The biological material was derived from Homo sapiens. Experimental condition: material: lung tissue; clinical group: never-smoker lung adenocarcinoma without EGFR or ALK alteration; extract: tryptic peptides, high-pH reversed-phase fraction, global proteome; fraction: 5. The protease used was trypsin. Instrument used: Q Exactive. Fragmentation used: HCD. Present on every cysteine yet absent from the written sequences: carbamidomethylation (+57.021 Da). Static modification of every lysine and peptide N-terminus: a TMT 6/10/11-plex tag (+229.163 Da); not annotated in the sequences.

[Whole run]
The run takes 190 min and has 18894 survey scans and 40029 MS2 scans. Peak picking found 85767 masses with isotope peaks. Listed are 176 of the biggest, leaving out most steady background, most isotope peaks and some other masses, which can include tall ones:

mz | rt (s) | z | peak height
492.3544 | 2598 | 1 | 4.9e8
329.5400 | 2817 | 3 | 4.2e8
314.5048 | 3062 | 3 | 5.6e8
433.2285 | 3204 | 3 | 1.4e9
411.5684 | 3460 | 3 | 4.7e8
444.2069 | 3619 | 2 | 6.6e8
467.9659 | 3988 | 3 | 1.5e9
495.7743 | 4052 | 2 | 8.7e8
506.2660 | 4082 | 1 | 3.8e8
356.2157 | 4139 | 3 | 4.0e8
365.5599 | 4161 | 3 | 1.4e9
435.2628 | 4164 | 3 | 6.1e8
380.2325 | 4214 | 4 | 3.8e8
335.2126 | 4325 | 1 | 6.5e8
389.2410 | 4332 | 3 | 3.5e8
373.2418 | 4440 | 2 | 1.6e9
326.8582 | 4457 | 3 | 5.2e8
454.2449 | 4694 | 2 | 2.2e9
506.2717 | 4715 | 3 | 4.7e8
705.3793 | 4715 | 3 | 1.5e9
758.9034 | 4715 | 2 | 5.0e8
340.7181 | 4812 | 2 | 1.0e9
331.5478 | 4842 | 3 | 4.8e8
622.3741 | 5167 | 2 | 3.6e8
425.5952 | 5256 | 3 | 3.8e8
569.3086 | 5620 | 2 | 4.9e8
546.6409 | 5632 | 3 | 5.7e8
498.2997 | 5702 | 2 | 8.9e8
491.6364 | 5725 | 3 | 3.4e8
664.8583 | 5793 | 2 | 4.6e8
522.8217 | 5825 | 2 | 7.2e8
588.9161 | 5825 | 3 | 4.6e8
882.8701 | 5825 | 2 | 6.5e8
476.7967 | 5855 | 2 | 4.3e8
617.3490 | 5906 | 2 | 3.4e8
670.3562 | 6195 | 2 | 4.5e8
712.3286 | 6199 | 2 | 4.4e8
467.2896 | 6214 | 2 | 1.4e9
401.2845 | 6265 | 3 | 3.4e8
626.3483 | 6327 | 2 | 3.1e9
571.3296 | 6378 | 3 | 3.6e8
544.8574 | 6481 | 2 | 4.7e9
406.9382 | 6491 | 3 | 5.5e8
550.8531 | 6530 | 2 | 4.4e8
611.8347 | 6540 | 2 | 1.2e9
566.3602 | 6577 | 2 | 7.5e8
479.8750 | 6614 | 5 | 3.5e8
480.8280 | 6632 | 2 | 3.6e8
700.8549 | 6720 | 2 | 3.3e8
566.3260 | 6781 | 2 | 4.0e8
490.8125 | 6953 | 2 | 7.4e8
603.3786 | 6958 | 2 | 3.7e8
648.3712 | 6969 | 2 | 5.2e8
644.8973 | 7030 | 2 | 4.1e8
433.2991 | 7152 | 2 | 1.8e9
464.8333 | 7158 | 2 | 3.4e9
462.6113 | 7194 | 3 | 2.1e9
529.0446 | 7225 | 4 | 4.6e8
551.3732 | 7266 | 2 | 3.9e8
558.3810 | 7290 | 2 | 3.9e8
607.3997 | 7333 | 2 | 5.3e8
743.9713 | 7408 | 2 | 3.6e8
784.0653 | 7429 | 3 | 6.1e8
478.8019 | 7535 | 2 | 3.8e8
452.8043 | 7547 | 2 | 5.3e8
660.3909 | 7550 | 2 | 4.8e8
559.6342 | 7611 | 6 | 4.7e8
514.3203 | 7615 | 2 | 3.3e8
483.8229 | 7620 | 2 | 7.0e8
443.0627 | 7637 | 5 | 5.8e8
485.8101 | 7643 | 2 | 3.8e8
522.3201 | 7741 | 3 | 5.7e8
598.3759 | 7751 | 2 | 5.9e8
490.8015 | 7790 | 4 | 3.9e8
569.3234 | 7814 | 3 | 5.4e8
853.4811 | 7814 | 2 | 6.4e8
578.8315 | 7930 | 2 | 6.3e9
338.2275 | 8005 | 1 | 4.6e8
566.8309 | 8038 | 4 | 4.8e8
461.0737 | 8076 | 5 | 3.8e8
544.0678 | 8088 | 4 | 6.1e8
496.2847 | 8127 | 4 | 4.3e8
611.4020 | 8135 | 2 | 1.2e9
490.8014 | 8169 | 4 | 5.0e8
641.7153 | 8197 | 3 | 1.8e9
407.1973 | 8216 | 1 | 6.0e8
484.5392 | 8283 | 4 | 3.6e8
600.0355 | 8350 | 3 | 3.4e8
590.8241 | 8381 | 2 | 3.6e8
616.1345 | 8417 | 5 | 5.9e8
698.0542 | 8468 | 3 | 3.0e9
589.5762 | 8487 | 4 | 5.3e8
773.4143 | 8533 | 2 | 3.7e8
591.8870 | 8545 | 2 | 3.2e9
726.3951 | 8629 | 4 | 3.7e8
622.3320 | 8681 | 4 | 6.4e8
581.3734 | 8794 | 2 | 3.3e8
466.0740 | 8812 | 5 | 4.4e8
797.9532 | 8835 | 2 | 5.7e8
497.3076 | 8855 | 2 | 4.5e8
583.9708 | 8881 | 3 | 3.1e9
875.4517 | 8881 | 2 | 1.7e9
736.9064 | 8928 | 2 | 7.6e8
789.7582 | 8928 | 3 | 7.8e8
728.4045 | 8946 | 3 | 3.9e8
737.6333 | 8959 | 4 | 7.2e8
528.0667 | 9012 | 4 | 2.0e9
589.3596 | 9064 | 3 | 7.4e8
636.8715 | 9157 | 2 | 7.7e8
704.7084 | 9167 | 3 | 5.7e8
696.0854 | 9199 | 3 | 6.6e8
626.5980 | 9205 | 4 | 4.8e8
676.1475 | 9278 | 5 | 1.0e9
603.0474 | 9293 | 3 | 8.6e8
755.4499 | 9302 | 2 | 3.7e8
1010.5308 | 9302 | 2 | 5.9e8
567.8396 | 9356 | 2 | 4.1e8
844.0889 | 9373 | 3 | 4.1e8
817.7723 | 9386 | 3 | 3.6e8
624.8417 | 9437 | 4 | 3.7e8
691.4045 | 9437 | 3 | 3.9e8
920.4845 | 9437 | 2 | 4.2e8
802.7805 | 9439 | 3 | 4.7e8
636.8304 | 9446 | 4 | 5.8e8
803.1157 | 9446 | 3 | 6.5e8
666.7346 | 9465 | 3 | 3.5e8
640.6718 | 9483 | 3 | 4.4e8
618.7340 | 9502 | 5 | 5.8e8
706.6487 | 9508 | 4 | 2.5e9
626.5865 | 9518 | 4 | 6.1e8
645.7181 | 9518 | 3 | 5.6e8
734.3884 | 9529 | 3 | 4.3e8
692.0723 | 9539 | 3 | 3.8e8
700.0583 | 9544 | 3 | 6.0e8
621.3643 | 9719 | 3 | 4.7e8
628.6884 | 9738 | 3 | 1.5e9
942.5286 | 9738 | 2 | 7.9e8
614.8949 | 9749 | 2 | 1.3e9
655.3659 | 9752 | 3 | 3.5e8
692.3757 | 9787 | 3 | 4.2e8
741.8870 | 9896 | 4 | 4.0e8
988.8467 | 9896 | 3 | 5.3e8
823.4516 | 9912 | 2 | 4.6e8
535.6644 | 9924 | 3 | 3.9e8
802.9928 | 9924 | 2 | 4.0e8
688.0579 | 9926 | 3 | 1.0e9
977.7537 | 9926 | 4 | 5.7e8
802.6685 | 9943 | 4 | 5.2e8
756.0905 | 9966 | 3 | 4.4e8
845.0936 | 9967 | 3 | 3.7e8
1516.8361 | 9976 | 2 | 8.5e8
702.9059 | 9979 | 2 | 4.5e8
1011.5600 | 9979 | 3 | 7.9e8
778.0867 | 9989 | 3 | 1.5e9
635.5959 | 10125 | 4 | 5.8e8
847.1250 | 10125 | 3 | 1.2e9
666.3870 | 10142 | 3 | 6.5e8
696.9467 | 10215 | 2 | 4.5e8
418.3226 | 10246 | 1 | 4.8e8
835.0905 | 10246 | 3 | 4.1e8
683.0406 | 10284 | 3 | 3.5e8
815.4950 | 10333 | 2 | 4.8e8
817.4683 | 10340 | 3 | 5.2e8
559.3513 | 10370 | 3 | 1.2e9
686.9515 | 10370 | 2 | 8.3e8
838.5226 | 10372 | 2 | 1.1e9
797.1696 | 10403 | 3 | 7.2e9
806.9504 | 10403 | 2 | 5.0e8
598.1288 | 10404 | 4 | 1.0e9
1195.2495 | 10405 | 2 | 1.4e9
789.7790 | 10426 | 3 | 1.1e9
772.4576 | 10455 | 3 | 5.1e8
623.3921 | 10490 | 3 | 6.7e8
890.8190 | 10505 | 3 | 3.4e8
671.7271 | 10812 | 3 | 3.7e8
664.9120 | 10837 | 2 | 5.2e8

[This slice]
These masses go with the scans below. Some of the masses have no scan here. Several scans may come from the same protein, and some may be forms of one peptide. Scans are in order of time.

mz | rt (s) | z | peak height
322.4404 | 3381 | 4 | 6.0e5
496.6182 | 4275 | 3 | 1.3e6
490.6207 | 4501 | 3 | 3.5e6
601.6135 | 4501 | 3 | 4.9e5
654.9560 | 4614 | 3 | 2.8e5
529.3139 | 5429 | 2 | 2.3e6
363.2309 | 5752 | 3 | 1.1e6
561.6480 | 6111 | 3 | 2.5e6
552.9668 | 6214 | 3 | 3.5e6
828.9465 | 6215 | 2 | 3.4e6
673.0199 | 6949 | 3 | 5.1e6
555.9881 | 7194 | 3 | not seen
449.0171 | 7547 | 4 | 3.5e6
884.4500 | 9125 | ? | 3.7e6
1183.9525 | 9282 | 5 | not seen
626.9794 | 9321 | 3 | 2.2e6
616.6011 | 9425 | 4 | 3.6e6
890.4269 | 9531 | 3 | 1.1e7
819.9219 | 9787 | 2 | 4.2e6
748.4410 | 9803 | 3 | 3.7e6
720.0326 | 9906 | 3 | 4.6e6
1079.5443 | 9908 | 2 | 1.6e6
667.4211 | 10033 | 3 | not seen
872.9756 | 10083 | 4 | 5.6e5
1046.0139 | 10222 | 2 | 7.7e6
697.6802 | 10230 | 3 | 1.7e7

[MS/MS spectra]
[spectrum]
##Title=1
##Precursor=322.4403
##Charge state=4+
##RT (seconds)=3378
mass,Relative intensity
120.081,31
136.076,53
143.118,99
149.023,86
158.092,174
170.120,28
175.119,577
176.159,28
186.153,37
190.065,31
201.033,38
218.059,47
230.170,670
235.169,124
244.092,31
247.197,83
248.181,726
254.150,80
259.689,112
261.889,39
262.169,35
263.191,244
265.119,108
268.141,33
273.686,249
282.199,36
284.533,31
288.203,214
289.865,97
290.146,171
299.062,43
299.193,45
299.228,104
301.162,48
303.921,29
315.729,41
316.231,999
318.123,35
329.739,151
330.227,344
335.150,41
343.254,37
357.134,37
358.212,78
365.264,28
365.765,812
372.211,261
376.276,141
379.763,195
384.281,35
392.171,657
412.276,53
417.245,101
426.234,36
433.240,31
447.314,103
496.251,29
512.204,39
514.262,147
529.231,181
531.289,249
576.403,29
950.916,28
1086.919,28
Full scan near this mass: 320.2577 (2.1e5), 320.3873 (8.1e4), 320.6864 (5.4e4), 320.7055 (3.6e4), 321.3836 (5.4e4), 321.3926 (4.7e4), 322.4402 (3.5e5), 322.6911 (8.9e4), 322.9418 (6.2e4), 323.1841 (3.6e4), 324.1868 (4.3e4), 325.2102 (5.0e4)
Identified fragments: no assignments
Possible sequences: no peptide assigned

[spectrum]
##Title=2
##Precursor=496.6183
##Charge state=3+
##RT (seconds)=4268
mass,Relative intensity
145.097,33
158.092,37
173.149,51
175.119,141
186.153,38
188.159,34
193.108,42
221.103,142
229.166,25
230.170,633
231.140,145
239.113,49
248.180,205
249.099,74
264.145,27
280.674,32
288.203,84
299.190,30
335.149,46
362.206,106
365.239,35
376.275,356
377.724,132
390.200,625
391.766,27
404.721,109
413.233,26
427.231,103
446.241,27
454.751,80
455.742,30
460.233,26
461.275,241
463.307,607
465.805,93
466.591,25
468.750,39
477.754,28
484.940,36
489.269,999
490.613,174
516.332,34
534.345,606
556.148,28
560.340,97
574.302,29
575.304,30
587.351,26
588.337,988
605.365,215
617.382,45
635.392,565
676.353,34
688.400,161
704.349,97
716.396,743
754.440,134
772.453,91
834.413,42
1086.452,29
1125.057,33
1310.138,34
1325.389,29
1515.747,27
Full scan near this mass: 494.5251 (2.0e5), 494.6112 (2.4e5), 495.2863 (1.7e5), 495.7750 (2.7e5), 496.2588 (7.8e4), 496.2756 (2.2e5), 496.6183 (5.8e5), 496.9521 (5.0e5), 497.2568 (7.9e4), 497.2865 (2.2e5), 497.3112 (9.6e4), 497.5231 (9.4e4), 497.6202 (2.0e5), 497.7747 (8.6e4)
Identified fragments:
* 376.28 = y1 +K
* 463.31 = y2 +S
* 534.35 = y3 +A
* 635.39 = y4 +T
* 772.45 = y5 +H
* 390.20 = b1 +C
* 489.27 = b2 +V
* 588.34 = b3 +V
* 716.40 = b4 +Q
* 427.23 = b5(2+) +H
* 477.75 = b6(2+) +T
* 516.33 = y3-18
* 617.38 = y4-18
* 754.44 = y5-18
* 377.72 = y5-18(2+)
* 468.75 = b6-18(2+)
* 362.21 = a1
* 461.28 = a2
* 560.34 = a3
* 688.40 = a4
* 490.61 = prec-18(3+)
* 221.10 = internal-HT-18
* 239.11 = internal-HT
* 230.17 = intact tag
Possible sequences:
  CVVQHTASK [near certain]
Source protein: Immunoglobulin delta heavy chain (P0DOX3) (or a close relative)

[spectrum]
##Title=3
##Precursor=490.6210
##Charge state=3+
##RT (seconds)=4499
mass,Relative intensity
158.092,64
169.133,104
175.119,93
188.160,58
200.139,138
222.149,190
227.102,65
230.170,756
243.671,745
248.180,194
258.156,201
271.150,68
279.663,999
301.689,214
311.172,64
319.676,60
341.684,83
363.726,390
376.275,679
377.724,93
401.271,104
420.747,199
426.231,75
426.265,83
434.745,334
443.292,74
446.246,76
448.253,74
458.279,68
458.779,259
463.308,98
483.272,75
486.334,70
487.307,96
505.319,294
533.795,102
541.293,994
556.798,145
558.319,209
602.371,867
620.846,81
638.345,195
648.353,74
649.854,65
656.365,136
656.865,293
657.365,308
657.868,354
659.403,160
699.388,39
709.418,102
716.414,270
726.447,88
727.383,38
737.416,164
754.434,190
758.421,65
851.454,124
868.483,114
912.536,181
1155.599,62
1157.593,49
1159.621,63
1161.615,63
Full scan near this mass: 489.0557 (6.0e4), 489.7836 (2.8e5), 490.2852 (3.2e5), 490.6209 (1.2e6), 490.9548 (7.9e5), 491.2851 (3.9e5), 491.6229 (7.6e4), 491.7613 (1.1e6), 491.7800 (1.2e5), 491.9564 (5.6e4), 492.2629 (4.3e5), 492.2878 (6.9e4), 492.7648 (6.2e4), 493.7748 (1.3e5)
Identified fragments:
* 376.28 = y1 +K
* 505.32 = y2 +E
* 602.37 = y3 +P
* 301.69 = y3(2+)
* 716.41 = y4 +N
* 912.54 = y6 +PV
* 443.29 = b2 +GR
* 222.15 = b2(2+)
* 558.32 = b3 +D
* 279.66 = b3(2+)
* 754.43 = b5 +PV
* 377.72 = b5(2+)
* 868.48 = b6 +N
* 434.75 = b6(2+)
* 483.27 = b7(2+) +P
* 487.31 = y2-18
* 699.39 = y4-17
* 426.27 = b2-17
* 541.29 = b3-17
* 271.15 = b3-17(2+)
* 638.35 = b4-17
* 319.68 = b4-17(2+)
* 737.42 = b5-17
* 851.45 = b6-17
* 426.23 = b6-17(2+)
* 726.45 = a5
* 227.10 = internal-PE
* 311.17 = internal-PVN
* 230.17 = intact tag
Possible sequences:
  GRDPVNPEK [near certain]
Source protein: Multifunctional procollagen lysine hydroxylase and glycosyltransferase LH3 (PLOD3, O60568)

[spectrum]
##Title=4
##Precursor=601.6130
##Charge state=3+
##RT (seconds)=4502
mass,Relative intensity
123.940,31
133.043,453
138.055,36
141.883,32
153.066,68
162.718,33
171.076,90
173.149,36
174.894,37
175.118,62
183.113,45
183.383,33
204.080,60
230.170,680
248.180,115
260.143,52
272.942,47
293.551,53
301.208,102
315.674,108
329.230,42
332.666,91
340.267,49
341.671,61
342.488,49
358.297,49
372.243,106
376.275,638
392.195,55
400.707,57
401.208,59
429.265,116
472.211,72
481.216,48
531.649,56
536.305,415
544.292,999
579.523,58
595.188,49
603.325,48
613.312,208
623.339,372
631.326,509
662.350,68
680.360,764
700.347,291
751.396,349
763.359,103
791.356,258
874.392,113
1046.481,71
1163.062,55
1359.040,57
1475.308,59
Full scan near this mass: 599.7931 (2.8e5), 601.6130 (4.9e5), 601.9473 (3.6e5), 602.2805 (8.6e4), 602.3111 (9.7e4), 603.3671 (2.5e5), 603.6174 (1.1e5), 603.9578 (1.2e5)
Identified fragments:
* 376.28 = y1 +K
* 536.31 = y2 +C
* 623.34 = y3 +S
* 680.36 = y4 +G
* 751.40 = y5 +A
* 301.21 = b1 +A
* 372.24 = b2 +A
* 429.27 = b3 +G
* 544.29 = b4 +D
* 631.33 = b5 +S
* 791.36 = b6 +C
* 260.14 = y2-17(2+)
* 662.35 = y4-18
* 613.31 = b5-18
* 874.39 = b7-18
* 603.33 = a5
* 763.36 = a6
* 133.04 = immonium C(cam)
* 230.17 = intact tag
Possible sequences:
  AAGDSCTCAGSCK [near certain]
Source protein: Metallothionein-2 (MT2A, P02795)

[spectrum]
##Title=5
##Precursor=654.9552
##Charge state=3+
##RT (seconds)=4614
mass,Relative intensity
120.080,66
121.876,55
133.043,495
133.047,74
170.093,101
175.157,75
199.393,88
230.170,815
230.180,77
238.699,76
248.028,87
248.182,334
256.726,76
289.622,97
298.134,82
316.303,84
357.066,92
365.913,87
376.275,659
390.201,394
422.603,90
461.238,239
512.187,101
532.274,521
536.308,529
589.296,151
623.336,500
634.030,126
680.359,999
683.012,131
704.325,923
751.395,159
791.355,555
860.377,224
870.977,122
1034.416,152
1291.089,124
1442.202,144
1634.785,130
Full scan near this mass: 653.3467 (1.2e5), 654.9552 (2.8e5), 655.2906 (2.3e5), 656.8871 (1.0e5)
Against scan 4, the neutral mass is about 160.03 Da heavier. The peaks in common include scan 4's y1, y2, y3, y4 and y5. Moved by the same mass: that scan's b1 to 461.24 (b2 here), b2 to 532.27 (b3 here), b3 to 589.30 (b4 here), b4 to 704.33 (b5 here), b5 to 791.36 (b6 here).
Identified fragments:
* 376.28 = y1 +K
* 536.31 = y2 +C
* 623.34 = y3 +S
* 680.36 = y4 +G
* 751.40 = y5 +A
* 390.20 = b1 +C
* 461.24 = b2 +A
* 532.27 = b3 +A
* 589.30 = b4 +G
* 704.33 = b5 +D
* 791.36 = b6 +S
* 1034.42 = b8-18
* 133.04 = immonium C(cam)
* 230.17 = intact tag
Possible sequences:
  CAAGDSCTCAGSCK [near certain]
Source protein: Metallothionein-2 (MT2A, P02795)

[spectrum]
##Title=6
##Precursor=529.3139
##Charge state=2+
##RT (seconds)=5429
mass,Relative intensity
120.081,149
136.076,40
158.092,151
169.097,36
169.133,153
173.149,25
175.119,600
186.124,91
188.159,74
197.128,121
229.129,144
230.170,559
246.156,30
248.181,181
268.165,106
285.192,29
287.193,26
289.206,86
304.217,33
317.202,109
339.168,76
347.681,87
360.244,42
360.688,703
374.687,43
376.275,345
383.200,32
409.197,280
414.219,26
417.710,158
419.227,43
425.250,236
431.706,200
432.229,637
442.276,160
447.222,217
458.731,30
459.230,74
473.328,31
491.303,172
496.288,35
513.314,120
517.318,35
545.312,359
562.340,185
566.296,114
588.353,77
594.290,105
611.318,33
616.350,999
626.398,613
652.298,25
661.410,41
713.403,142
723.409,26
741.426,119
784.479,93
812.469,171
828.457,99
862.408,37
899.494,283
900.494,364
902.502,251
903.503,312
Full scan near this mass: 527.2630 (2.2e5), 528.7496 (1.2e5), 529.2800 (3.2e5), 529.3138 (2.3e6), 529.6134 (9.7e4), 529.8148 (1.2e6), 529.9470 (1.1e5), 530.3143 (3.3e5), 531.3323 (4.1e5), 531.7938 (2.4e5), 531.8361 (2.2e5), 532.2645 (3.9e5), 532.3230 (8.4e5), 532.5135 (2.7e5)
Identified fragments:
* 175.12 = y1 +R
* 246.16 = y2 +A
* 442.28 = y4 +PV
* 513.31 = y5 +A
* 626.40 = y6 +I
* 741.43 = y7 +D
* 317.20 = b1 +S
* 432.23 = b2 +D
* 545.31 = b3 +I
* 616.35 = b4 +A
* 713.40 = b5 +P
* 812.47 = b6 +V
* 158.09 = y1-17
* 229.13 = y2-17
* 425.25 = y4-17
* 496.29 = y5-17
* 723.41 = y7-18
* 414.22 = b2-18
* 289.21 = a1
* 517.32 = a3
* 588.35 = a4
* 784.48 = a6
* 169.10 = internal-AP
* 169.13 = internal-PV-28
* 197.13 = internal-PV
* 268.17 = internal-APV
* 230.17 = intact tag
Possible sequences:
  SDIAPVAR [near certain]
Source protein: Alpha-2-macroglobulin (A2M, P01023)

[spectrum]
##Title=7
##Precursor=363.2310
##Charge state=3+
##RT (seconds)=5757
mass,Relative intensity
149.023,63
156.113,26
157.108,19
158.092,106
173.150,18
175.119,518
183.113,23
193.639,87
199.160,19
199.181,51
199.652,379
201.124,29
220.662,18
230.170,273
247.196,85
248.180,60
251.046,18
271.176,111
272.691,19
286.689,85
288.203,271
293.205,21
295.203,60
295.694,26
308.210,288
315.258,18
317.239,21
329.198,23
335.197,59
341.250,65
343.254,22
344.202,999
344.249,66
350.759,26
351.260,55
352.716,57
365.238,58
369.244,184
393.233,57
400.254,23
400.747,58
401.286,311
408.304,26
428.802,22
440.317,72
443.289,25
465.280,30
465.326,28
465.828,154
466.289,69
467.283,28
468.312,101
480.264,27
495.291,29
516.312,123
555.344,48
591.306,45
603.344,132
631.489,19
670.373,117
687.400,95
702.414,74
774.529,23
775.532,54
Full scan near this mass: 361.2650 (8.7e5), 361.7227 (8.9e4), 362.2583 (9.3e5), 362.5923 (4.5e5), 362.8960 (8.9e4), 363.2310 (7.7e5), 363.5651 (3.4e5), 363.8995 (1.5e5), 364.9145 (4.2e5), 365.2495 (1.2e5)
Identified fragments:
* 175.12 = y1 +R
* 288.20 = y2 +L
* 401.29 = y3 +I
* 516.31 = y4 +D
* 603.34 = y5 +S
* 702.41 = y6 +V
* 193.64 = b1(2+) +R
* 286.69 = b3(2+) +VS
* 687.40 = b4 +D
* 344.20 = b4(2+)
* 400.75 = b5(2+) +I
* 157.11 = y1-18
* 158.09 = y1-17
* 271.18 = y2-17
* 468.31 = b2-17
* 555.34 = b3-17
* 670.37 = b4-17
* 335.20 = b4-18(2+)
* 230.17 = intact tag
Possible sequences:
  RVSDILR [near certain]
Source protein: U3 small nucleolar ribonucleoprotein protein IMP4 (IMP4, Q96G21)

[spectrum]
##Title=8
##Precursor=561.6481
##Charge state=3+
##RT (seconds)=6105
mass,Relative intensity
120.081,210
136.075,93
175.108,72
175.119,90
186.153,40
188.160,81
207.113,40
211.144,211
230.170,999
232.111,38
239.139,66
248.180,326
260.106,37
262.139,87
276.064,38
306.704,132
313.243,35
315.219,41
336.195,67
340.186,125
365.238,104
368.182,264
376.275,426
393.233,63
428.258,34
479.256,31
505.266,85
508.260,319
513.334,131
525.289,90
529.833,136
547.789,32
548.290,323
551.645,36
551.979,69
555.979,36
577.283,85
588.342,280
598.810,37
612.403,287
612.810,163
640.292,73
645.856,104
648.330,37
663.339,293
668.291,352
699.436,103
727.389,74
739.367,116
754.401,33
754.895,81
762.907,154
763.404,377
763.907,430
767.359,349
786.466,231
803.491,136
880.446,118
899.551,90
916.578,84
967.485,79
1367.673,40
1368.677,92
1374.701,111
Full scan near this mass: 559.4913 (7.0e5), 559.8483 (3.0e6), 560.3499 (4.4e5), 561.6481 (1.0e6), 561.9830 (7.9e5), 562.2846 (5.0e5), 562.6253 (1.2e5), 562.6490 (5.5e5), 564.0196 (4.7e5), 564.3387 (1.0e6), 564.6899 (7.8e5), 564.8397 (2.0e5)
Identified fragments:
* 376.28 = y1 +K
* 315.22 = y3(2+) +PR
* 803.49 = y5 +SS
* 916.58 = y6 +I
* 588.34 = y8(2+) +CV
* 645.86 = y9(2+) +D
* 393.23 = b1 +Y
* 508.26 = b2 +D
* 668.29 = b3 +C
* 767.36 = b4 +V
* 880.45 = b5 +I
* 612.40 = y3-17
* 306.70 = y3-17(2+)
* 699.44 = y4-17
* 786.47 = y5-17
* 899.55 = y6-17
* 365.24 = a1
* 640.29 = a3
* 739.37 = a4
* 136.08 = immonium Y
* 230.17 = intact tag
Possible sequences:
  YDCVISSPRK [near certain]
Source protein: Multifunctional procollagen lysine hydroxylase and glycosyltransferase LH3 (PLOD3, O60568)

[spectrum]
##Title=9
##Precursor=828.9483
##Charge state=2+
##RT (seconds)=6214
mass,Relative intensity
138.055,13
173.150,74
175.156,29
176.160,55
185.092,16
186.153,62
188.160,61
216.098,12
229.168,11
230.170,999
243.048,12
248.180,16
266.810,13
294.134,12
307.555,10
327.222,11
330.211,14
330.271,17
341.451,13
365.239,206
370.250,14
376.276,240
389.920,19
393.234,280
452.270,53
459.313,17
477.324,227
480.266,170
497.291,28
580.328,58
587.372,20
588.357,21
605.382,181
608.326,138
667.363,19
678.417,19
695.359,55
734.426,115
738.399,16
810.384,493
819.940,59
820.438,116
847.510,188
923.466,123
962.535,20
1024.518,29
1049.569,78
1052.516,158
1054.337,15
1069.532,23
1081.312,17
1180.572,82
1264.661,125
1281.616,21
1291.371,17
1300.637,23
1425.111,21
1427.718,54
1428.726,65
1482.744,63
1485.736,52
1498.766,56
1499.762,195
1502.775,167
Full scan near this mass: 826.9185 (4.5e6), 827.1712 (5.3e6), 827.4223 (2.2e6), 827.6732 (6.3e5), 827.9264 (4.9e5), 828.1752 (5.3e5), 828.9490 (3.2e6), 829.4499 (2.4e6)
Identified fragments:
* 376.28 = y1 +K
* 477.32 = y2 +T
* 605.38 = y3 +Q
* 734.43 = y4 +E
* 847.51 = y5 +L
* 962.54 = y6 +D
* 1049.57 = y7 +S
* 1264.66 = y9 +SQ
* 393.23 = b1 +Y
* 480.27 = b2 +S
* 608.33 = b3 +Q
* 695.36 = b4 +S
* 810.38 = b5 +D
* 923.47 = b6 +L
* 1052.52 = b7 +E
* 1180.57 = b8 +Q
* 1281.62 = b9 +T
* 459.31 = y2-18
* 587.37 = y3-18
* 588.36 = y3-17
* 365.24 = a1
* 452.27 = a2
* 580.33 = a3
* 667.36 = a4
* 1024.52 = a7
* 819.94 = prec-18(2+)
* 820.44 = prec-17(2+)
* 216.10 = internal-SQ
* 230.17 = intact tag
Possible sequences:
  YSQSDLEQTK [near certain]
Source protein: Structural maintenance of chromosomes protein 1A (SMC1A, Q14683)

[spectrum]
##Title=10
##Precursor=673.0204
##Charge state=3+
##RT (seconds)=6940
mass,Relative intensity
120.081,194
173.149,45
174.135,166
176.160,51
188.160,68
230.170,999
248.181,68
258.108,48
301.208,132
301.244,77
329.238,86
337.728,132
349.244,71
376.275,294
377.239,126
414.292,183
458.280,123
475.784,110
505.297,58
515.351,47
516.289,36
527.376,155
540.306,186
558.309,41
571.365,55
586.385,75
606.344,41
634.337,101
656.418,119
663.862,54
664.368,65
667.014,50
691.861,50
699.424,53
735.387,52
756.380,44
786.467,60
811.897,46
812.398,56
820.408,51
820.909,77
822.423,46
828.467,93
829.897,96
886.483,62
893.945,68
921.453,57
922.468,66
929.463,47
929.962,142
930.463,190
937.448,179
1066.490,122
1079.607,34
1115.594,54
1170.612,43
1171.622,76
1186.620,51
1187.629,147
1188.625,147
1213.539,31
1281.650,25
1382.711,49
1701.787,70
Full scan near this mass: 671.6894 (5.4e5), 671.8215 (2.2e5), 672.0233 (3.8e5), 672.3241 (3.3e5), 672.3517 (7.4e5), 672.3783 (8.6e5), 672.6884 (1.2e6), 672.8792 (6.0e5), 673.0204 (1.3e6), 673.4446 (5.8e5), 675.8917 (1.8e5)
Identified fragments:
* 376.28 = y1 +K
* 337.73 = y4(2+) +AAR
* 475.78 = y6(2+) +FE
* 1079.61 = y7 +E
* 540.31 = y7(2+)
* 1382.71 = y10 +TSD
* 691.86 = y10(2+)
* 756.38 = y11(2+) +E
* 820.41 = y12(2+) +Q
* 377.24 = b1 +F
* 505.30 = b2 +Q
* 634.34 = b3 +E
* 735.39 = b4 +T
* 822.42 = b5 +S
* 937.45 = b6 +D
* 1066.49 = b7 +E
* 515.35 = y2-17
* 586.39 = y3-17
* 786.47 = y5-17
* 349.24 = a1
* 606.34 = a3
* 667.01 = prec-17(3+)
* 120.08 = immonium F
* 230.17 = intact tag
* 820.91 = y12(2+) isotope
Possible sequences:
  FQETSDEFEAARK as its M+1 isotope [near certain]
Source protein: Structural maintenance of chromosomes protein 1A (SMC1A, Q14683)

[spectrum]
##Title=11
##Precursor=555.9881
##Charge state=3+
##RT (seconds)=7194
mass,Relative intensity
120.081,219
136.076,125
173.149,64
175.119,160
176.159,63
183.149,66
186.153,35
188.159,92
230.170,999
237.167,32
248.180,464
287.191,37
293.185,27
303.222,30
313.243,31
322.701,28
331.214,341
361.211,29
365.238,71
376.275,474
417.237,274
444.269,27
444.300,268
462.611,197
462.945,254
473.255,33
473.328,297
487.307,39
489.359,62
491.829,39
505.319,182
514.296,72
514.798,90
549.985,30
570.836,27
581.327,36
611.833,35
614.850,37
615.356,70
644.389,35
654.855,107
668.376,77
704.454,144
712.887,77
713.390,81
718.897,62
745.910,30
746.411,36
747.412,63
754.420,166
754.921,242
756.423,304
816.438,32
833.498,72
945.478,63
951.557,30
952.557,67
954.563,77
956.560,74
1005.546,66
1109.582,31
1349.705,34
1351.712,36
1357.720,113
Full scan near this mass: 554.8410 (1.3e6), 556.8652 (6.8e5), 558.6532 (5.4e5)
Identified fragments:
* 376.28 = y1 +K
* 505.32 = y2 +E
* 417.24 = y5(2+) +GDR
* 1109.58 = y7 +FE
* 611.83 = y8(2+) +L
* 668.38 = y9(2+) +L
* 331.21 = b1 +T
* 444.30 = b2 +L
* 704.45 = b4 +LF
* 833.50 = b5 +E
* 1005.55 = b7 +GD
* 581.33 = b8(2+) +R
* 487.31 = y2-18
* 644.39 = y3-17
* 322.70 = y3-17(2+)
* 816.44 = y5-17
* 945.48 = y6-17
* 303.22 = a1
* 549.99 = prec-18(3+)
* 120.08 = immonium F
* 230.17 = intact tag
Possible sequences:
  TLLFEGDREK [near certain]
Source protein: Alkyldihydroxyacetonephosphate synthase, peroxisomal (AGPS, O00116)

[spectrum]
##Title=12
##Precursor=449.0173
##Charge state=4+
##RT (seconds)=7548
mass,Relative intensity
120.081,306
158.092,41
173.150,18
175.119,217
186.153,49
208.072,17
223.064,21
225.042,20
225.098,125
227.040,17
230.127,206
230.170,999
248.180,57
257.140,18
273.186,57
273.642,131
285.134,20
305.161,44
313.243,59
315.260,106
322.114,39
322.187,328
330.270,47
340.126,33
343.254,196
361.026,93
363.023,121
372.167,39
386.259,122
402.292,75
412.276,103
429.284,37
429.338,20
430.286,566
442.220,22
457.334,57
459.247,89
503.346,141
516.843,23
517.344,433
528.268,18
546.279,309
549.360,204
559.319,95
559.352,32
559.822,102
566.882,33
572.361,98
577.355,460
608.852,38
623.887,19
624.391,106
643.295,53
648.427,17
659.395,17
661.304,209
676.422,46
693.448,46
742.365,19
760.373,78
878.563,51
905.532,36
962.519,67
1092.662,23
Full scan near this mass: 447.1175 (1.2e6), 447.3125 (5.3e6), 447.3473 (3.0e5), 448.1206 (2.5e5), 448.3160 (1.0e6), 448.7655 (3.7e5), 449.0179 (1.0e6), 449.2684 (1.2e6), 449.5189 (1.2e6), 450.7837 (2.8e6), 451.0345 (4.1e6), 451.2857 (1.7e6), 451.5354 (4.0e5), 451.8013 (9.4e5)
Identified fragments:
* 175.12 = y1 +R
* 322.19 = y2 +F
* 459.25 = y3 +H
* 230.13 = y3(2+)
* 546.28 = y4 +S
* 273.64 = y4(2+)
* 661.30 = y5 +D
* 760.37 = y6 +V
* 559.32 = y7(2+) +K
* 608.85 = y8(2+) +V
* 343.25 = b1 +L
* 430.29 = b2 +S
* 577.36 = b3 +F
* 676.42 = b4 +V
* 517.34 = b5(2+) +K
* 566.88 = b6(2+) +V
* 624.39 = b7(2+) +D
* 158.09 = y1-17
* 305.16 = y2-17
* 442.22 = y3-17
* 528.27 = y4-18
* 643.30 = y5-18
* 742.37 = y6-18
* 412.28 = b2-18
* 659.40 = b8-17(2+)
* 315.26 = a1
* 402.29 = a2
* 549.36 = a3
* 648.43 = a4
* 225.10 = internal-SH
* 257.14 = internal-HF-28
* 285.13 = internal-HF
* 322.11 = internal-DSH-18
* 340.13 = internal-DSH
* 372.17 = internal-SHF
* 429.34 = internal-VK-28
* 457.33 = internal-VK
* 572.36 = internal-KVD
* 120.08 = immonium F
* 230.17 = intact tag
* 559.82 = y7(2+) isotope
Possible sequences:
  LSFVKVDSHFR [near certain]
Source protein: Alpha-2-macroglobulin (A2M, P01023)

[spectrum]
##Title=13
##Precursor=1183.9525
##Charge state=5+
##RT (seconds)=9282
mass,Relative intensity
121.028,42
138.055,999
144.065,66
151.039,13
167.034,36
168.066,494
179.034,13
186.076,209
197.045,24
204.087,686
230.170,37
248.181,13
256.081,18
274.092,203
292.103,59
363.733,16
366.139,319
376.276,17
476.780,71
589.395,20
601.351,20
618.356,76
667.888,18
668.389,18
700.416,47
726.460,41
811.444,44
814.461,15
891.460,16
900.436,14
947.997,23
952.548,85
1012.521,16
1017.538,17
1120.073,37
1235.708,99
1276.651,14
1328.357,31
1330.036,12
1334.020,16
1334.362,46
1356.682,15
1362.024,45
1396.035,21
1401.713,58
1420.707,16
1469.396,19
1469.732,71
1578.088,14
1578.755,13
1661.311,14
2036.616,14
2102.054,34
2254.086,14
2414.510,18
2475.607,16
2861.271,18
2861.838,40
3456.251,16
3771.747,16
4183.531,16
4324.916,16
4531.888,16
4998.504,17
Identified fragments:
* 376.28 = y1 +K
* 589.40 = y3 +GR
* 726.46 = y4 +H
* 363.73 = y4(2+)
* 952.55 = y6 +PE
* 476.78 = y6(2+)
* 1235.71 = y9 +PSV
* 618.36 = y9(2+)
* 667.89 = y10(2+) +V
* 811.44 = y13(2+) +GTE
* 891.46 = y14(2+) +C
* 948.00 = y15(2+) +L
* 1012.52 = y16(2+) +E
* 1120.07 = y18(2+) +SQ
* 1276.65 = y21(2+) +ALE
* 1469.73 = y25(2+)
* 601.35 = b4
* 700.42 = b5 +V
* 814.46 = b6 +N
* 138.06 = oxonium HexNAc fragment
* 144.07 = oxonium HexNAc fragment
* 168.07 = oxonium HexNAc-2H2O
* 186.08 = oxonium HexNAc-H2O
* 204.09 = oxonium HexNAc
* 274.09 = oxonium NeuAc-H2O
* 292.10 = oxonium NeuAc
* 366.14 = oxonium HexHexNAc
* 1334.02 = Y0(3+)
* 1401.71 = Y1(3+)
* 1469.40 = Y2(3+)
* 2102.05 = Y1(2+)
* 230.17 = intact tag
* 668.39 = y10(2+) isotope
* 1334.36 = Y0(3+) isotope
Possible sequences:
  SLGNVN[Glycan:HexNAc4Hex5NeuAc1]FTVSAEALESQELCGTEVPSVPEHGRK as its M+2 isotope [very likely]
Source protein: Alpha-2-macroglobulin (A2M, P01023)

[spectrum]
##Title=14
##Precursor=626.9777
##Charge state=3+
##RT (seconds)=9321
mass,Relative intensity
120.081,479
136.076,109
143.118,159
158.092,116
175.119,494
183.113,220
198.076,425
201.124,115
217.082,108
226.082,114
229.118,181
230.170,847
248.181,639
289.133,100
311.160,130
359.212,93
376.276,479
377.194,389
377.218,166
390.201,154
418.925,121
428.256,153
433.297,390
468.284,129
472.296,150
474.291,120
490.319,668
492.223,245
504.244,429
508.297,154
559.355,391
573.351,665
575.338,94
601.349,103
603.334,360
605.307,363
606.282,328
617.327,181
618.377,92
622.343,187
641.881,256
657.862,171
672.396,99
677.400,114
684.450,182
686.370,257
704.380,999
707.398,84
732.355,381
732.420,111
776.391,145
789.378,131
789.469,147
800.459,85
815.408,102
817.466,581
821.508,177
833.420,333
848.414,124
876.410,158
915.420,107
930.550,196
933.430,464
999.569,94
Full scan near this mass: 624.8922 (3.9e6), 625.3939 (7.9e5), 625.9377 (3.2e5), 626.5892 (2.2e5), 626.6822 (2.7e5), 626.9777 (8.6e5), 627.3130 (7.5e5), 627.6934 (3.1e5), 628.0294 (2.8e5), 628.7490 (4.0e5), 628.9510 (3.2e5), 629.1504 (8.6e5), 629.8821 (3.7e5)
Identified fragments:
* 175.12 = y1 +R
* 377.19 = y3 +AM
* 492.22 = y4 +D
* 605.31 = y5 +I
* 704.38 = y6 +V
* 833.42 = y7 +E
* 390.20 = b1 +C
* 504.24 = b2 +N
* 617.33 = b3 +L
* 732.36 = b4 +D
* 789.38 = b5 +G
* 876.41 = b6 +S
* 933.43 = b7 +G
* 158.09 = y1-17
* 289.13 = y2-17
* 686.37 = y6-18
* 815.41 = y7-18
* 915.42 = b7-18
* 848.41 = a6
* 230.17 = intact tag
Possible sequences:
  CNLDGSGLEVIDAMR [near certain]
Source protein: Prolow-density lipoprotein receptor-related protein 1 (LRP1, Q07954)

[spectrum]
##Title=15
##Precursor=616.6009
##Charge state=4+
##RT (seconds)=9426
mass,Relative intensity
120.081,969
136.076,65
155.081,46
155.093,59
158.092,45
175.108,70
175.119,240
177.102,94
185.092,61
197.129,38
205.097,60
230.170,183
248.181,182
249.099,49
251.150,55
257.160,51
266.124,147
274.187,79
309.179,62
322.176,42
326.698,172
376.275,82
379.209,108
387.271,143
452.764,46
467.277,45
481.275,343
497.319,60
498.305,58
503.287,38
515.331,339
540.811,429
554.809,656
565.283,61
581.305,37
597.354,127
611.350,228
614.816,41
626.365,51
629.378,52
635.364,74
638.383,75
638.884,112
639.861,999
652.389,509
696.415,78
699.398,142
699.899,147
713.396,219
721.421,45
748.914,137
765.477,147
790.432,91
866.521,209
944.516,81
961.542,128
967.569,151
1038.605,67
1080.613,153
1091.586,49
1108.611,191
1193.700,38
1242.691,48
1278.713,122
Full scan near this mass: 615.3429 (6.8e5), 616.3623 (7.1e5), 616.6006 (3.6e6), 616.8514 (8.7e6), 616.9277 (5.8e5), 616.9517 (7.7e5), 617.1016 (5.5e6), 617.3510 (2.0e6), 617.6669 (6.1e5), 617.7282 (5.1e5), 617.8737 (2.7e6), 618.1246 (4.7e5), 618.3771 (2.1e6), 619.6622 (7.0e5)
Identified fragments:
* 175.12 = y1 +R
* 274.19 = y2 +V
* 387.27 = y3 +I
* 515.33 = y4 +Q
* 652.39 = y5 +H
* 326.70 = y5(2+)
* 765.48 = y6 +I
* 866.52 = y7 +T
* 967.57 = y8 +T
* 1038.61 = y9 +A
* 1242.69 = y11 +GF
* 452.76 = b6(2+)
* 961.54 = b7 +G
* 481.28 = b7(2+)
* 1108.61 = b8 +F
* 554.81 = b8(2+)
* 611.35 = b9(2+) +I
* 1278.71 = b10 +G
* 639.86 = b10(2+)
* 713.40 = b11(2+) +F
* 748.91 = b12(2+) +A
* 158.09 = y1-17
* 257.16 = y2-17
* 497.32 = y4-18
* 498.31 = y4-17
* 635.36 = y5-17
* 944.52 = b7-17
* 1091.59 = b8-17
* 790.43 = b13-18(2+)
* 1080.61 = a8
* 177.10 = internal-GF-28
* 205.10 = internal-GF
* 251.15 = internal-IH
* 266.12 = internal-HQ
* 379.21 = internal-IHQ
* 120.08 = immonium F
* 230.17 = intact tag
Possible sequences:
  RFLNSGGFIGFATTIHQIVR [near certain]
Source protein: Multifunctional procollagen lysine hydroxylase and glycosyltransferase LH3 (PLOD3, O60568)

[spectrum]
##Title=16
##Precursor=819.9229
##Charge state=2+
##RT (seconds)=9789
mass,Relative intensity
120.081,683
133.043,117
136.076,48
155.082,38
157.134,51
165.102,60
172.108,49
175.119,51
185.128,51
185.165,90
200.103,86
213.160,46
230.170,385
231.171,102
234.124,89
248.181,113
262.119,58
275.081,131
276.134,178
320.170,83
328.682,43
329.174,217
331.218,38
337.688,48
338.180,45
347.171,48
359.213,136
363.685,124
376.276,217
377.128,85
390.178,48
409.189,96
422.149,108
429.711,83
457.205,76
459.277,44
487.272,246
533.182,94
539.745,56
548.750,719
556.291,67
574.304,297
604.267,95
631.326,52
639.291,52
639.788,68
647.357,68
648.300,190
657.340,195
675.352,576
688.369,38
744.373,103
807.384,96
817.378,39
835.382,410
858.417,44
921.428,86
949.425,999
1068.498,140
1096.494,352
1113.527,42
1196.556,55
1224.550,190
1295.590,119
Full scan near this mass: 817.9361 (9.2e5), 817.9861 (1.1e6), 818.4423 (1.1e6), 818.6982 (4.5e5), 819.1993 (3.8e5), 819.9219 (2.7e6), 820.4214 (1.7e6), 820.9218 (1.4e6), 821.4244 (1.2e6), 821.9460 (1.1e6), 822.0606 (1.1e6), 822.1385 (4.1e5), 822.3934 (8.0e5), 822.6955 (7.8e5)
Identified fragments:
* 231.17 = y2 +VI
* 359.21 = b1 +E
* 487.27 = b2 +Q
* 574.30 = b3 +S
* 675.35 = b4 +T
* 835.38 = b5 +C
* 949.43 = b6 +N
* 1096.49 = b7 +F
* 1224.55 = b8 +Q
* 1295.59 = b9 +A
* 213.16 = y2-18
* 556.29 = b3-18
* 657.34 = b4-18
* 817.38 = b5-18
* 331.22 = a1
* 459.28 = a2
* 647.36 = a4
* 807.38 = a5
* 921.43 = a6
* 1068.50 = a7
* 1196.56 = a8
* 157.13 = internal-AI-28
* 172.11 = internal-QA-28
* 185.13 = internal-AI
* 200.10 = internal-QA
* 234.12 = internal-NF-28
* 262.12 = internal-NF
* 275.08 = internal-CN
* 276.13 = internal-FQ
* 347.17 = internal-FQA
* 390.18 = internal-NFQ
* 422.15 = internal-CNF
* 120.08 = immonium F
* 133.04 = immonium C(cam)
* 230.17 = intact tag
Possible sequences:
  EQSTCNFQAIVI [near certain]
Source protein: Structural maintenance of chromosomes protein 1A (SMC1A, Q14683)

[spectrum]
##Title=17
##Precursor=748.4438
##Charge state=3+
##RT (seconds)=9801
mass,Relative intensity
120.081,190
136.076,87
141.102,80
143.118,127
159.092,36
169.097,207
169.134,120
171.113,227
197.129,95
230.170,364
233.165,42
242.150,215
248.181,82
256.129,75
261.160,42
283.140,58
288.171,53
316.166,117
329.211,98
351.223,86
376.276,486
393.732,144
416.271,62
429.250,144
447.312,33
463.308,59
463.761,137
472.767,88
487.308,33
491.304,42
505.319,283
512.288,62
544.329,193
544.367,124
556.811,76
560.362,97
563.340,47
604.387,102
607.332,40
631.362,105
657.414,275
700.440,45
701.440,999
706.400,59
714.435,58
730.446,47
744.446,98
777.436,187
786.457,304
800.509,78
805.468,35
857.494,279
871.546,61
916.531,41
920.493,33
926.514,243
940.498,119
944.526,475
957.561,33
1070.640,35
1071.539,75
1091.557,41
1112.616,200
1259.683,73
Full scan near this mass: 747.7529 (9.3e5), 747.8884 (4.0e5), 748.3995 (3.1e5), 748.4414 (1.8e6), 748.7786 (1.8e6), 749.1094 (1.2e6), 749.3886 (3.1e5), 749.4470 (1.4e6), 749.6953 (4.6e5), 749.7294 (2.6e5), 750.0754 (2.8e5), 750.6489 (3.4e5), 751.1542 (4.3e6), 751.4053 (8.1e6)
Identified fragments:
* 376.28 = y1 +K
* 505.32 = y2 +E
* 604.39 = y3 +V
* 701.44 = y4 +P
* 351.22 = y4(2+)
* 800.51 = y5 +V
* 871.55 = y6 +A
* 416.27 = b2 +SV
* 544.33 = b3 +Q
* 657.41 = b4 +L
* 786.46 = b5 +E
* 857.49 = b6 +A
* 944.53 = b7 +S
* 1112.62 = b9 +PA
* 1259.68 = b10 +F
* 487.31 = y2-18
* 926.51 = b7-18
* 916.53 = a7
* 141.10 = internal-PA-28
* 143.12 = internal-AV-28
* 169.10 = internal-PA
* 169.13 = internal-VP-28
* 171.11 = internal-AV
* 197.13 = internal-VP
* 233.17 = internal-FL-28
* 242.15 = internal-QL
* 256.13 = internal-ASP
* 261.16 = internal-FL
* 316.17 = internal-PAF
* 429.25 = internal-PAFL
* 120.08 = immonium F
* 230.17 = intact tag
Possible sequences:
  SVQLEASPAFLAVPVEK [very likely]
Source protein: Alpha-2-macroglobulin (A2M, P01023)

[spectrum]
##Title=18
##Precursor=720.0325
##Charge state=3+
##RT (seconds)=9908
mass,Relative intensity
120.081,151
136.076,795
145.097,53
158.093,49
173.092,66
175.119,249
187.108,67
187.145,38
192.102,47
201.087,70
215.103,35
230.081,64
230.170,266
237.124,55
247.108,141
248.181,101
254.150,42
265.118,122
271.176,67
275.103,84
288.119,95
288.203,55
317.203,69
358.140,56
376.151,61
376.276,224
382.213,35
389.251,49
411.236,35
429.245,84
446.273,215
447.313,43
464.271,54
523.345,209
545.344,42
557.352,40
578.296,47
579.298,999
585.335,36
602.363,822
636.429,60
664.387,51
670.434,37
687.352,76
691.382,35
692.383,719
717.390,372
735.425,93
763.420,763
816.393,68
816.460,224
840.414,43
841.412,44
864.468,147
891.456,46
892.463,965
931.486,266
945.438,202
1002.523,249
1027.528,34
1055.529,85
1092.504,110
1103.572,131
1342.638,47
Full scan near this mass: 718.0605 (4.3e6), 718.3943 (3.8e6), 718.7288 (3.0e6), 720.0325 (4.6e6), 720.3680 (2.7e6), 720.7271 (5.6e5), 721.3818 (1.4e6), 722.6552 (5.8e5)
Identified fragments:
* 175.12 = y1 +R
* 288.20 = y2 +L
* 389.25 = y3 +T
* 446.27 = y4 +G
* 545.34 = y5 +V
* 602.36 = y6 +G
* 717.39 = y7 +D
* 816.46 = y8 +V
* 931.49 = y9 +D
* 1002.52 = y10 +A
* 1103.57 = y11 +T
* 317.20 = b1 +S
* 464.27 = b2 +F
* 579.30 = b3 +D
* 692.38 = b4 +L
* 763.42 = b5 +A
* 892.46 = b6 +E
* 1055.53 = b7 +Y
* 1342.64 = b10 +TAD
* 158.09 = y1-17
* 271.18 = y2-17
* 429.25 = y4-17
* 585.34 = y6-17
* 664.39 = a4
* 735.43 = a5
* 864.47 = a6
* 1027.53 = a7
* 145.10 = internal-TA-28
* 173.09 = internal-TA
* 187.11 = internal-DV-28
* 201.09 = internal-AE
* 215.10 = internal-DV
* 237.12 = internal-YT-28
* 247.11 = internal-YT-18
* 265.12 = internal-YT
* 288.12 = internal-TAD
* 120.08 = immonium F
* 136.08 = immonium Y
* 230.17 = intact tag
Possible sequences:
  SFDLAEYTADVDGVGTLR [near certain]
Source protein: GDP-mannose 4,6 dehydratase (GMDS, O60547)

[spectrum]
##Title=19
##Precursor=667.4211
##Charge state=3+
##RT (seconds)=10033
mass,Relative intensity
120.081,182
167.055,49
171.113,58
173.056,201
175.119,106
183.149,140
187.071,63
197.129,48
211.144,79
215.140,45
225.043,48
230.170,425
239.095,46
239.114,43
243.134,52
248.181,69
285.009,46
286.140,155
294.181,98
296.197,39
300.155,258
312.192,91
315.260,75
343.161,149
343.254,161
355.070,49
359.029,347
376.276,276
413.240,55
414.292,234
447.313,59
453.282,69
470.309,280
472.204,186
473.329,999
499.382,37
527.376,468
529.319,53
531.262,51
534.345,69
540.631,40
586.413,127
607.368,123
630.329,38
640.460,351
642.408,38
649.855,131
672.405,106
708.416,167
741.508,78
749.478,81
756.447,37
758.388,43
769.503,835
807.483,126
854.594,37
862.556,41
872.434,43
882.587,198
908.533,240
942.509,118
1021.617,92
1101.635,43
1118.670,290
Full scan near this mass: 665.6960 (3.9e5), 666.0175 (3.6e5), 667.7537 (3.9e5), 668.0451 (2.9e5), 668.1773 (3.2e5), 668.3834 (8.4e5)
Identified fragments:
* 175.12 = y1 +R
* 470.31 = y4 +PVV
* 607.37 = y5 +H
* 708.42 = y6 +T
* 807.48 = y7 +V
* 908.53 = y8 +T
* 1021.62 = y9 +L
* 1118.67 = y10 +P
* 343.25 = b1 +I
* 414.29 = b2 +A
* 527.38 = b3 +L
* 640.46 = b4 +L
* 769.50 = b5 +E
* 882.59 = b6 +I
* 453.28 = y4-17
* 1101.64 = y10-17
* 315.26 = a1
* 499.38 = a3
* 741.51 = a5
* 854.59 = a6
* 183.15 = internal-IP-28
* 197.13 = internal-PV
* 211.14 = internal-IP
* 215.14 = internal-LT
* 239.11 = internal-TH
* 243.13 = internal-LE
* 294.18 = internal-PLT-18
* 296.20 = internal-PVV
* 312.19 = internal-PLT
* 230.17 = intact tag
Possible sequences:
  IALLEIPLTVTHPVVR [near certain]
Source protein: Alpha-2-macroglobulin (A2M, P01023)

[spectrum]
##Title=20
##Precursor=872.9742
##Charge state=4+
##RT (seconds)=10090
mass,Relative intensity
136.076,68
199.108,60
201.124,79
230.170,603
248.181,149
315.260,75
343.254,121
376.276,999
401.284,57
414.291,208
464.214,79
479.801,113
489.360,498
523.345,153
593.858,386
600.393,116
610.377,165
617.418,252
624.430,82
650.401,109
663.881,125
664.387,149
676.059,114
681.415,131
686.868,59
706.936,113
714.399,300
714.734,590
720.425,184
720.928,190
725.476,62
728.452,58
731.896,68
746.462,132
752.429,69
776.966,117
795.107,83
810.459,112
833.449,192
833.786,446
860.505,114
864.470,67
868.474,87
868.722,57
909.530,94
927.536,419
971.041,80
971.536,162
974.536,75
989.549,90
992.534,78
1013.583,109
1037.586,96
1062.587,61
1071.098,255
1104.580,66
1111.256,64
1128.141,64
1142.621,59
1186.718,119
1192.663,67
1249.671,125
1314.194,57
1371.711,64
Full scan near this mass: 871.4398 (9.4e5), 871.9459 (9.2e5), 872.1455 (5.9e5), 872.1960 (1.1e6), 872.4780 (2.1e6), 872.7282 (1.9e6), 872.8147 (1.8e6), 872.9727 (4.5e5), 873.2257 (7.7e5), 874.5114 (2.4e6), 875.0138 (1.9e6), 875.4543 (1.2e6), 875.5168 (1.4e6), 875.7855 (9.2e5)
Identified fragments:
* 376.28 = y1 +K
* 489.36 = y2 +L
* 617.42 = y3 +Q
* 746.46 = y4 +E
* 860.51 = y5 +N
* 989.55 = y6 +E
* 1104.58 = y7 +D
* 343.25 = b1 +L
* 479.80 = b4(2+) +KEE
* 1186.72 = b6 +ID
* 593.86 = b6(2+)
* 650.40 = b7(2+) +L
* 706.94 = b8(2+) +L
* 1013.58 = b13(2+)
* 676.06 = b13(3+)
* 1071.10 = b14(2+) +D
* 714.40 = b14(3+)
* 795.11 = b16(3+) +IE
* 1249.67 = b17(2+) +D
* 833.45 = b17(3+)
* 1314.19 = b18(2+) +E
* 600.39 = y3-17
* 728.45 = y4-18
* 971.54 = y6-18
* 1062.59 = b14-17(2+)
* 315.26 = a1
* 230.17 = intact tag
* 714.73 = b14(3+) isotope
* 833.79 = b17(3+) isotope
Possible sequences:
  LKEEIDLLNRDLDDIEDENEQLK as its M+2 isotope [near certain]
Source protein: PRKC apoptosis WT1 regulator protein (PAWR, Q96IZ0)

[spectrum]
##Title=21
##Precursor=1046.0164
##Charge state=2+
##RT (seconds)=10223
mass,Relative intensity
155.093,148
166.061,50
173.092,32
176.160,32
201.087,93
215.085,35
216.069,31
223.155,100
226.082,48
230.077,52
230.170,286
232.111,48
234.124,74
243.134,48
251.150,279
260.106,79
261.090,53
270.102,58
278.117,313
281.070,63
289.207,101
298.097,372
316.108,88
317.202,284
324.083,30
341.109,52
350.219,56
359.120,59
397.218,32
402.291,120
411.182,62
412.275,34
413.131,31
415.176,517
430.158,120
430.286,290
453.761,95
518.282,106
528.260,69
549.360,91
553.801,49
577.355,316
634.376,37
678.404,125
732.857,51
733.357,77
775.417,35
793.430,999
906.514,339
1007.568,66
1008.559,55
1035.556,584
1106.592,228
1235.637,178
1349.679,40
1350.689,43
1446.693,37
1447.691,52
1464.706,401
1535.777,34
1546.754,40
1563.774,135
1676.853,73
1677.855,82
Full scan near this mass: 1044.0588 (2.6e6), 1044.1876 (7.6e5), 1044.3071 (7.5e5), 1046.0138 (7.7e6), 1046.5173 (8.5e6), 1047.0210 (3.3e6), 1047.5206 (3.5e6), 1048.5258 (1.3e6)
Identified fragments:
* 278.12 = y2 +CV
* 415.18 = y3 +H
* 528.26 = y4 +L
* 317.20 = b1 +S
* 430.29 = b2 +L
* 577.36 = b3 +F
* 678.40 = b4 +T
* 793.43 = b5 +D
* 906.51 = b6 +L
* 1035.56 = b7 +E
* 1106.59 = b8 +A
* 1235.64 = b9 +E
* 1349.68 = b10 +N
* 1464.71 = b11 +D
* 1563.77 = b12 +V
* 1676.85 = b13 +L
* 260.11 = y2-18
* 412.28 = b2-18
* 775.42 = b5-18
* 1446.69 = b11-18
* 1447.69 = b11-17
* 1546.75 = b12-17
* 289.21 = a1
* 402.29 = a2
* 549.36 = a3
* 1007.57 = a7
* 1535.78 = a12
* 173.09 = internal-EA-28
* 201.09 = internal-EA
* 223.16 = internal-LH-28
* 230.08 = internal-ND
* 243.13 = internal-LE
* 251.15 = internal-LH
* 270.10 = internal-HC-28
* 298.10 = internal-HC
* 341.11 = internal-END-18
* 350.22 = internal-VLH
* 359.12 = internal-END
* 411.18 = internal-LHC
* 430.16 = internal-AEND
* 230.17 = intact tag
* 1350.69 = b10 isotope
* 1677.86 = b13 isotope
Possible sequences:
  SLFTDLEAENDVLHCV [near certain]
Source protein: Alpha-2-macroglobulin (A2M, P01023)

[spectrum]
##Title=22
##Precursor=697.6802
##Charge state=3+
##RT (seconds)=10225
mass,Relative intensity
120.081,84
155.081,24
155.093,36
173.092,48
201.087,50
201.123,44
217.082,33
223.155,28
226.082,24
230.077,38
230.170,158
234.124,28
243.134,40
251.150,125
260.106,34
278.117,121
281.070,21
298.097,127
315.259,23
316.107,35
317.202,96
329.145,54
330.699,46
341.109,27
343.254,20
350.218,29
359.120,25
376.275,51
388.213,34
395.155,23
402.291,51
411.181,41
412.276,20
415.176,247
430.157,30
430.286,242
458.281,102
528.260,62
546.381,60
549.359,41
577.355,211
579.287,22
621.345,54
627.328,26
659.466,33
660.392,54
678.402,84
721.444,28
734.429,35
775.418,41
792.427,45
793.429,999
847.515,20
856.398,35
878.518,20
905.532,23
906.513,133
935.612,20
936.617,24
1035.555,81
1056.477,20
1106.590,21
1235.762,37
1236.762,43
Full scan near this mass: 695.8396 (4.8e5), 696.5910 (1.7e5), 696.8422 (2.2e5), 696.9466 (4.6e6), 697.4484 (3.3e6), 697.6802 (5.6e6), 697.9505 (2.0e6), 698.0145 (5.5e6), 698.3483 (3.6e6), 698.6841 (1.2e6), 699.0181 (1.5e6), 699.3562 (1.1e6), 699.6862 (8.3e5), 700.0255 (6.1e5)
The same neutral mass as scan 21, at another charge and at about the same time. Shared peaks include scan 21's b4, b5, b6, b7, b8, y2, y3 and y4.
Identified fragments:
* 278.12 = y2 +CV
* 415.18 = y3 +H
* 528.26 = y4 +L
* 627.33 = y5 +V
* 856.40 = y7 +ND
* 1056.48 = y9 +AE
* 317.20 = b1 +S
* 430.29 = b2 +L
* 577.36 = b3 +F
* 678.40 = b4 +T
* 793.43 = b5 +D
* 906.51 = b6 +L
* 1035.56 = b7 +E
* 1106.59 = b8 +A
* 260.11 = y2-18
* 412.28 = b2-18
* 660.39 = b4-18
* 775.42 = b5-18
* 402.29 = a2
* 549.36 = a3
* 878.52 = a6
* 173.09 = internal-EA-28
* 201.09 = internal-EA
* 217.08 = internal-TD
* 223.16 = internal-LH-28
* 230.08 = internal-ND
* 243.13 = internal-LE
* 251.15 = internal-LH
* 298.10 = internal-HC
* 329.15 = internal-NDV
* 341.11 = internal-END-18
* 350.22 = internal-VLH
* 359.12 = internal-END
* 411.18 = internal-LHC
* 430.16 = internal-AEND
* 120.08 = immonium F
* 230.17 = intact tag
Possible sequences:
  SLFTDLEAENDVLHCV [near certain]
Source protein: Alpha-2-macroglobulin (A2M, P01023)

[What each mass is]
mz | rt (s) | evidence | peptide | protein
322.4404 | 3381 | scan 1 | unassigned | -
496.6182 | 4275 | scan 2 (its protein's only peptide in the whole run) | CVVQHTASK | Immunoglobulin delta heavy chain (P0DOX3) (or a close relative) (rests on one peptide)
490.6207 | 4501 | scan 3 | GRDPVNPEK | PLOD3
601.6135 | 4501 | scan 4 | AAGDSCTCAGSCK | MT2A
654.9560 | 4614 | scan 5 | CAAGDSCTCAGSCK | MT2A
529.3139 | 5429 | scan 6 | SDIAPVAR | A2M
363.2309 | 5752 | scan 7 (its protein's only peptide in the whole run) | RVSDILR | IMP4 (rests on one peptide)
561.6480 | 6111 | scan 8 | YDCVISSPRK | PLOD3
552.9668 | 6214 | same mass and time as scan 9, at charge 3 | YSQSDLEQTK | SMC1A
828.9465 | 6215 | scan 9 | YSQSDLEQTK | SMC1A
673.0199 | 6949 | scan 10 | FQETSDEFEAARK as its M+1 isotope | SMC1A
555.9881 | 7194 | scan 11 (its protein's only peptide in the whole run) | TLLFEGDREK | AGPS (rests on one peptide)
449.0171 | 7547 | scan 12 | LSFVKVDSHFR | A2M
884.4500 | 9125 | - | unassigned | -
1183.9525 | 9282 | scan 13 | SLGNVN[Glycan:HexNAc4Hex5NeuAc1]FTVSAEALESQELCGTEVPSVPEHGRK as its M+2 isotope | A2M
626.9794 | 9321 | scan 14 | CNLDGSGLEVIDAMR | LRP1
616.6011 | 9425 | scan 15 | RFLNSGGFIGFATTIHQIVR | PLOD3
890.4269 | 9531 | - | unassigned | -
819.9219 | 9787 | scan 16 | EQSTCNFQAIVI | SMC1A
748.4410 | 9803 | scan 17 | SVQLEASPAFLAVPVEK | A2M
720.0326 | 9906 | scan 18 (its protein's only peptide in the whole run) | SFDLAEYTADVDGVGTLR | GMDS (rests on one peptide)
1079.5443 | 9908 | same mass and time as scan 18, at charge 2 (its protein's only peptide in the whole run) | SFDLAEYTADVDGVGTLR | GMDS (rests on one peptide)
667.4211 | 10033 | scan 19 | IALLEIPLTVTHPVVR | A2M
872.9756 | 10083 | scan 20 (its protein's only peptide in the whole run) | LKEEIDLLNRDLDDIEDENEQLK as its M+2 isotope | PAWR (rests on one peptide)
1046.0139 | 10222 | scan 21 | SLFTDLEAENDVLHCV | A2M
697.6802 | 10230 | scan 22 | SLFTDLEAENDVLHCV | A2M

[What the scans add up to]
- Scans 3, 8 and 15: 3 peptides of Multifunctional procollagen lysine hydroxylase and glycosyltransferase LH3 (PLOD3, O60568). These scans cover residues 30-38, 162-181 and 696-705 of its 738 residues.
- Scans 4 and 5: 2 peptides of Metallothionein-2 (MT2A, P02795). These scans cover residues 7-20 of its 61 residues.
- Scans 6, 12, 13, 17, 19, 21 and 22: 6 peptides of Alpha-2-macroglobulin (A2M, P01023). These scans cover residues 72-87, 350-360, 532-539, 825-841, 864-896 and 1107-1122 of its 1474 residues.
- Scans 9, 10 and 16: 3 peptides of Structural maintenance of chromosomes protein 1A (SMC1A, Q14683). These scans cover residues 714-723, 1038-1050 and 1176-1187 of its 1233 residues.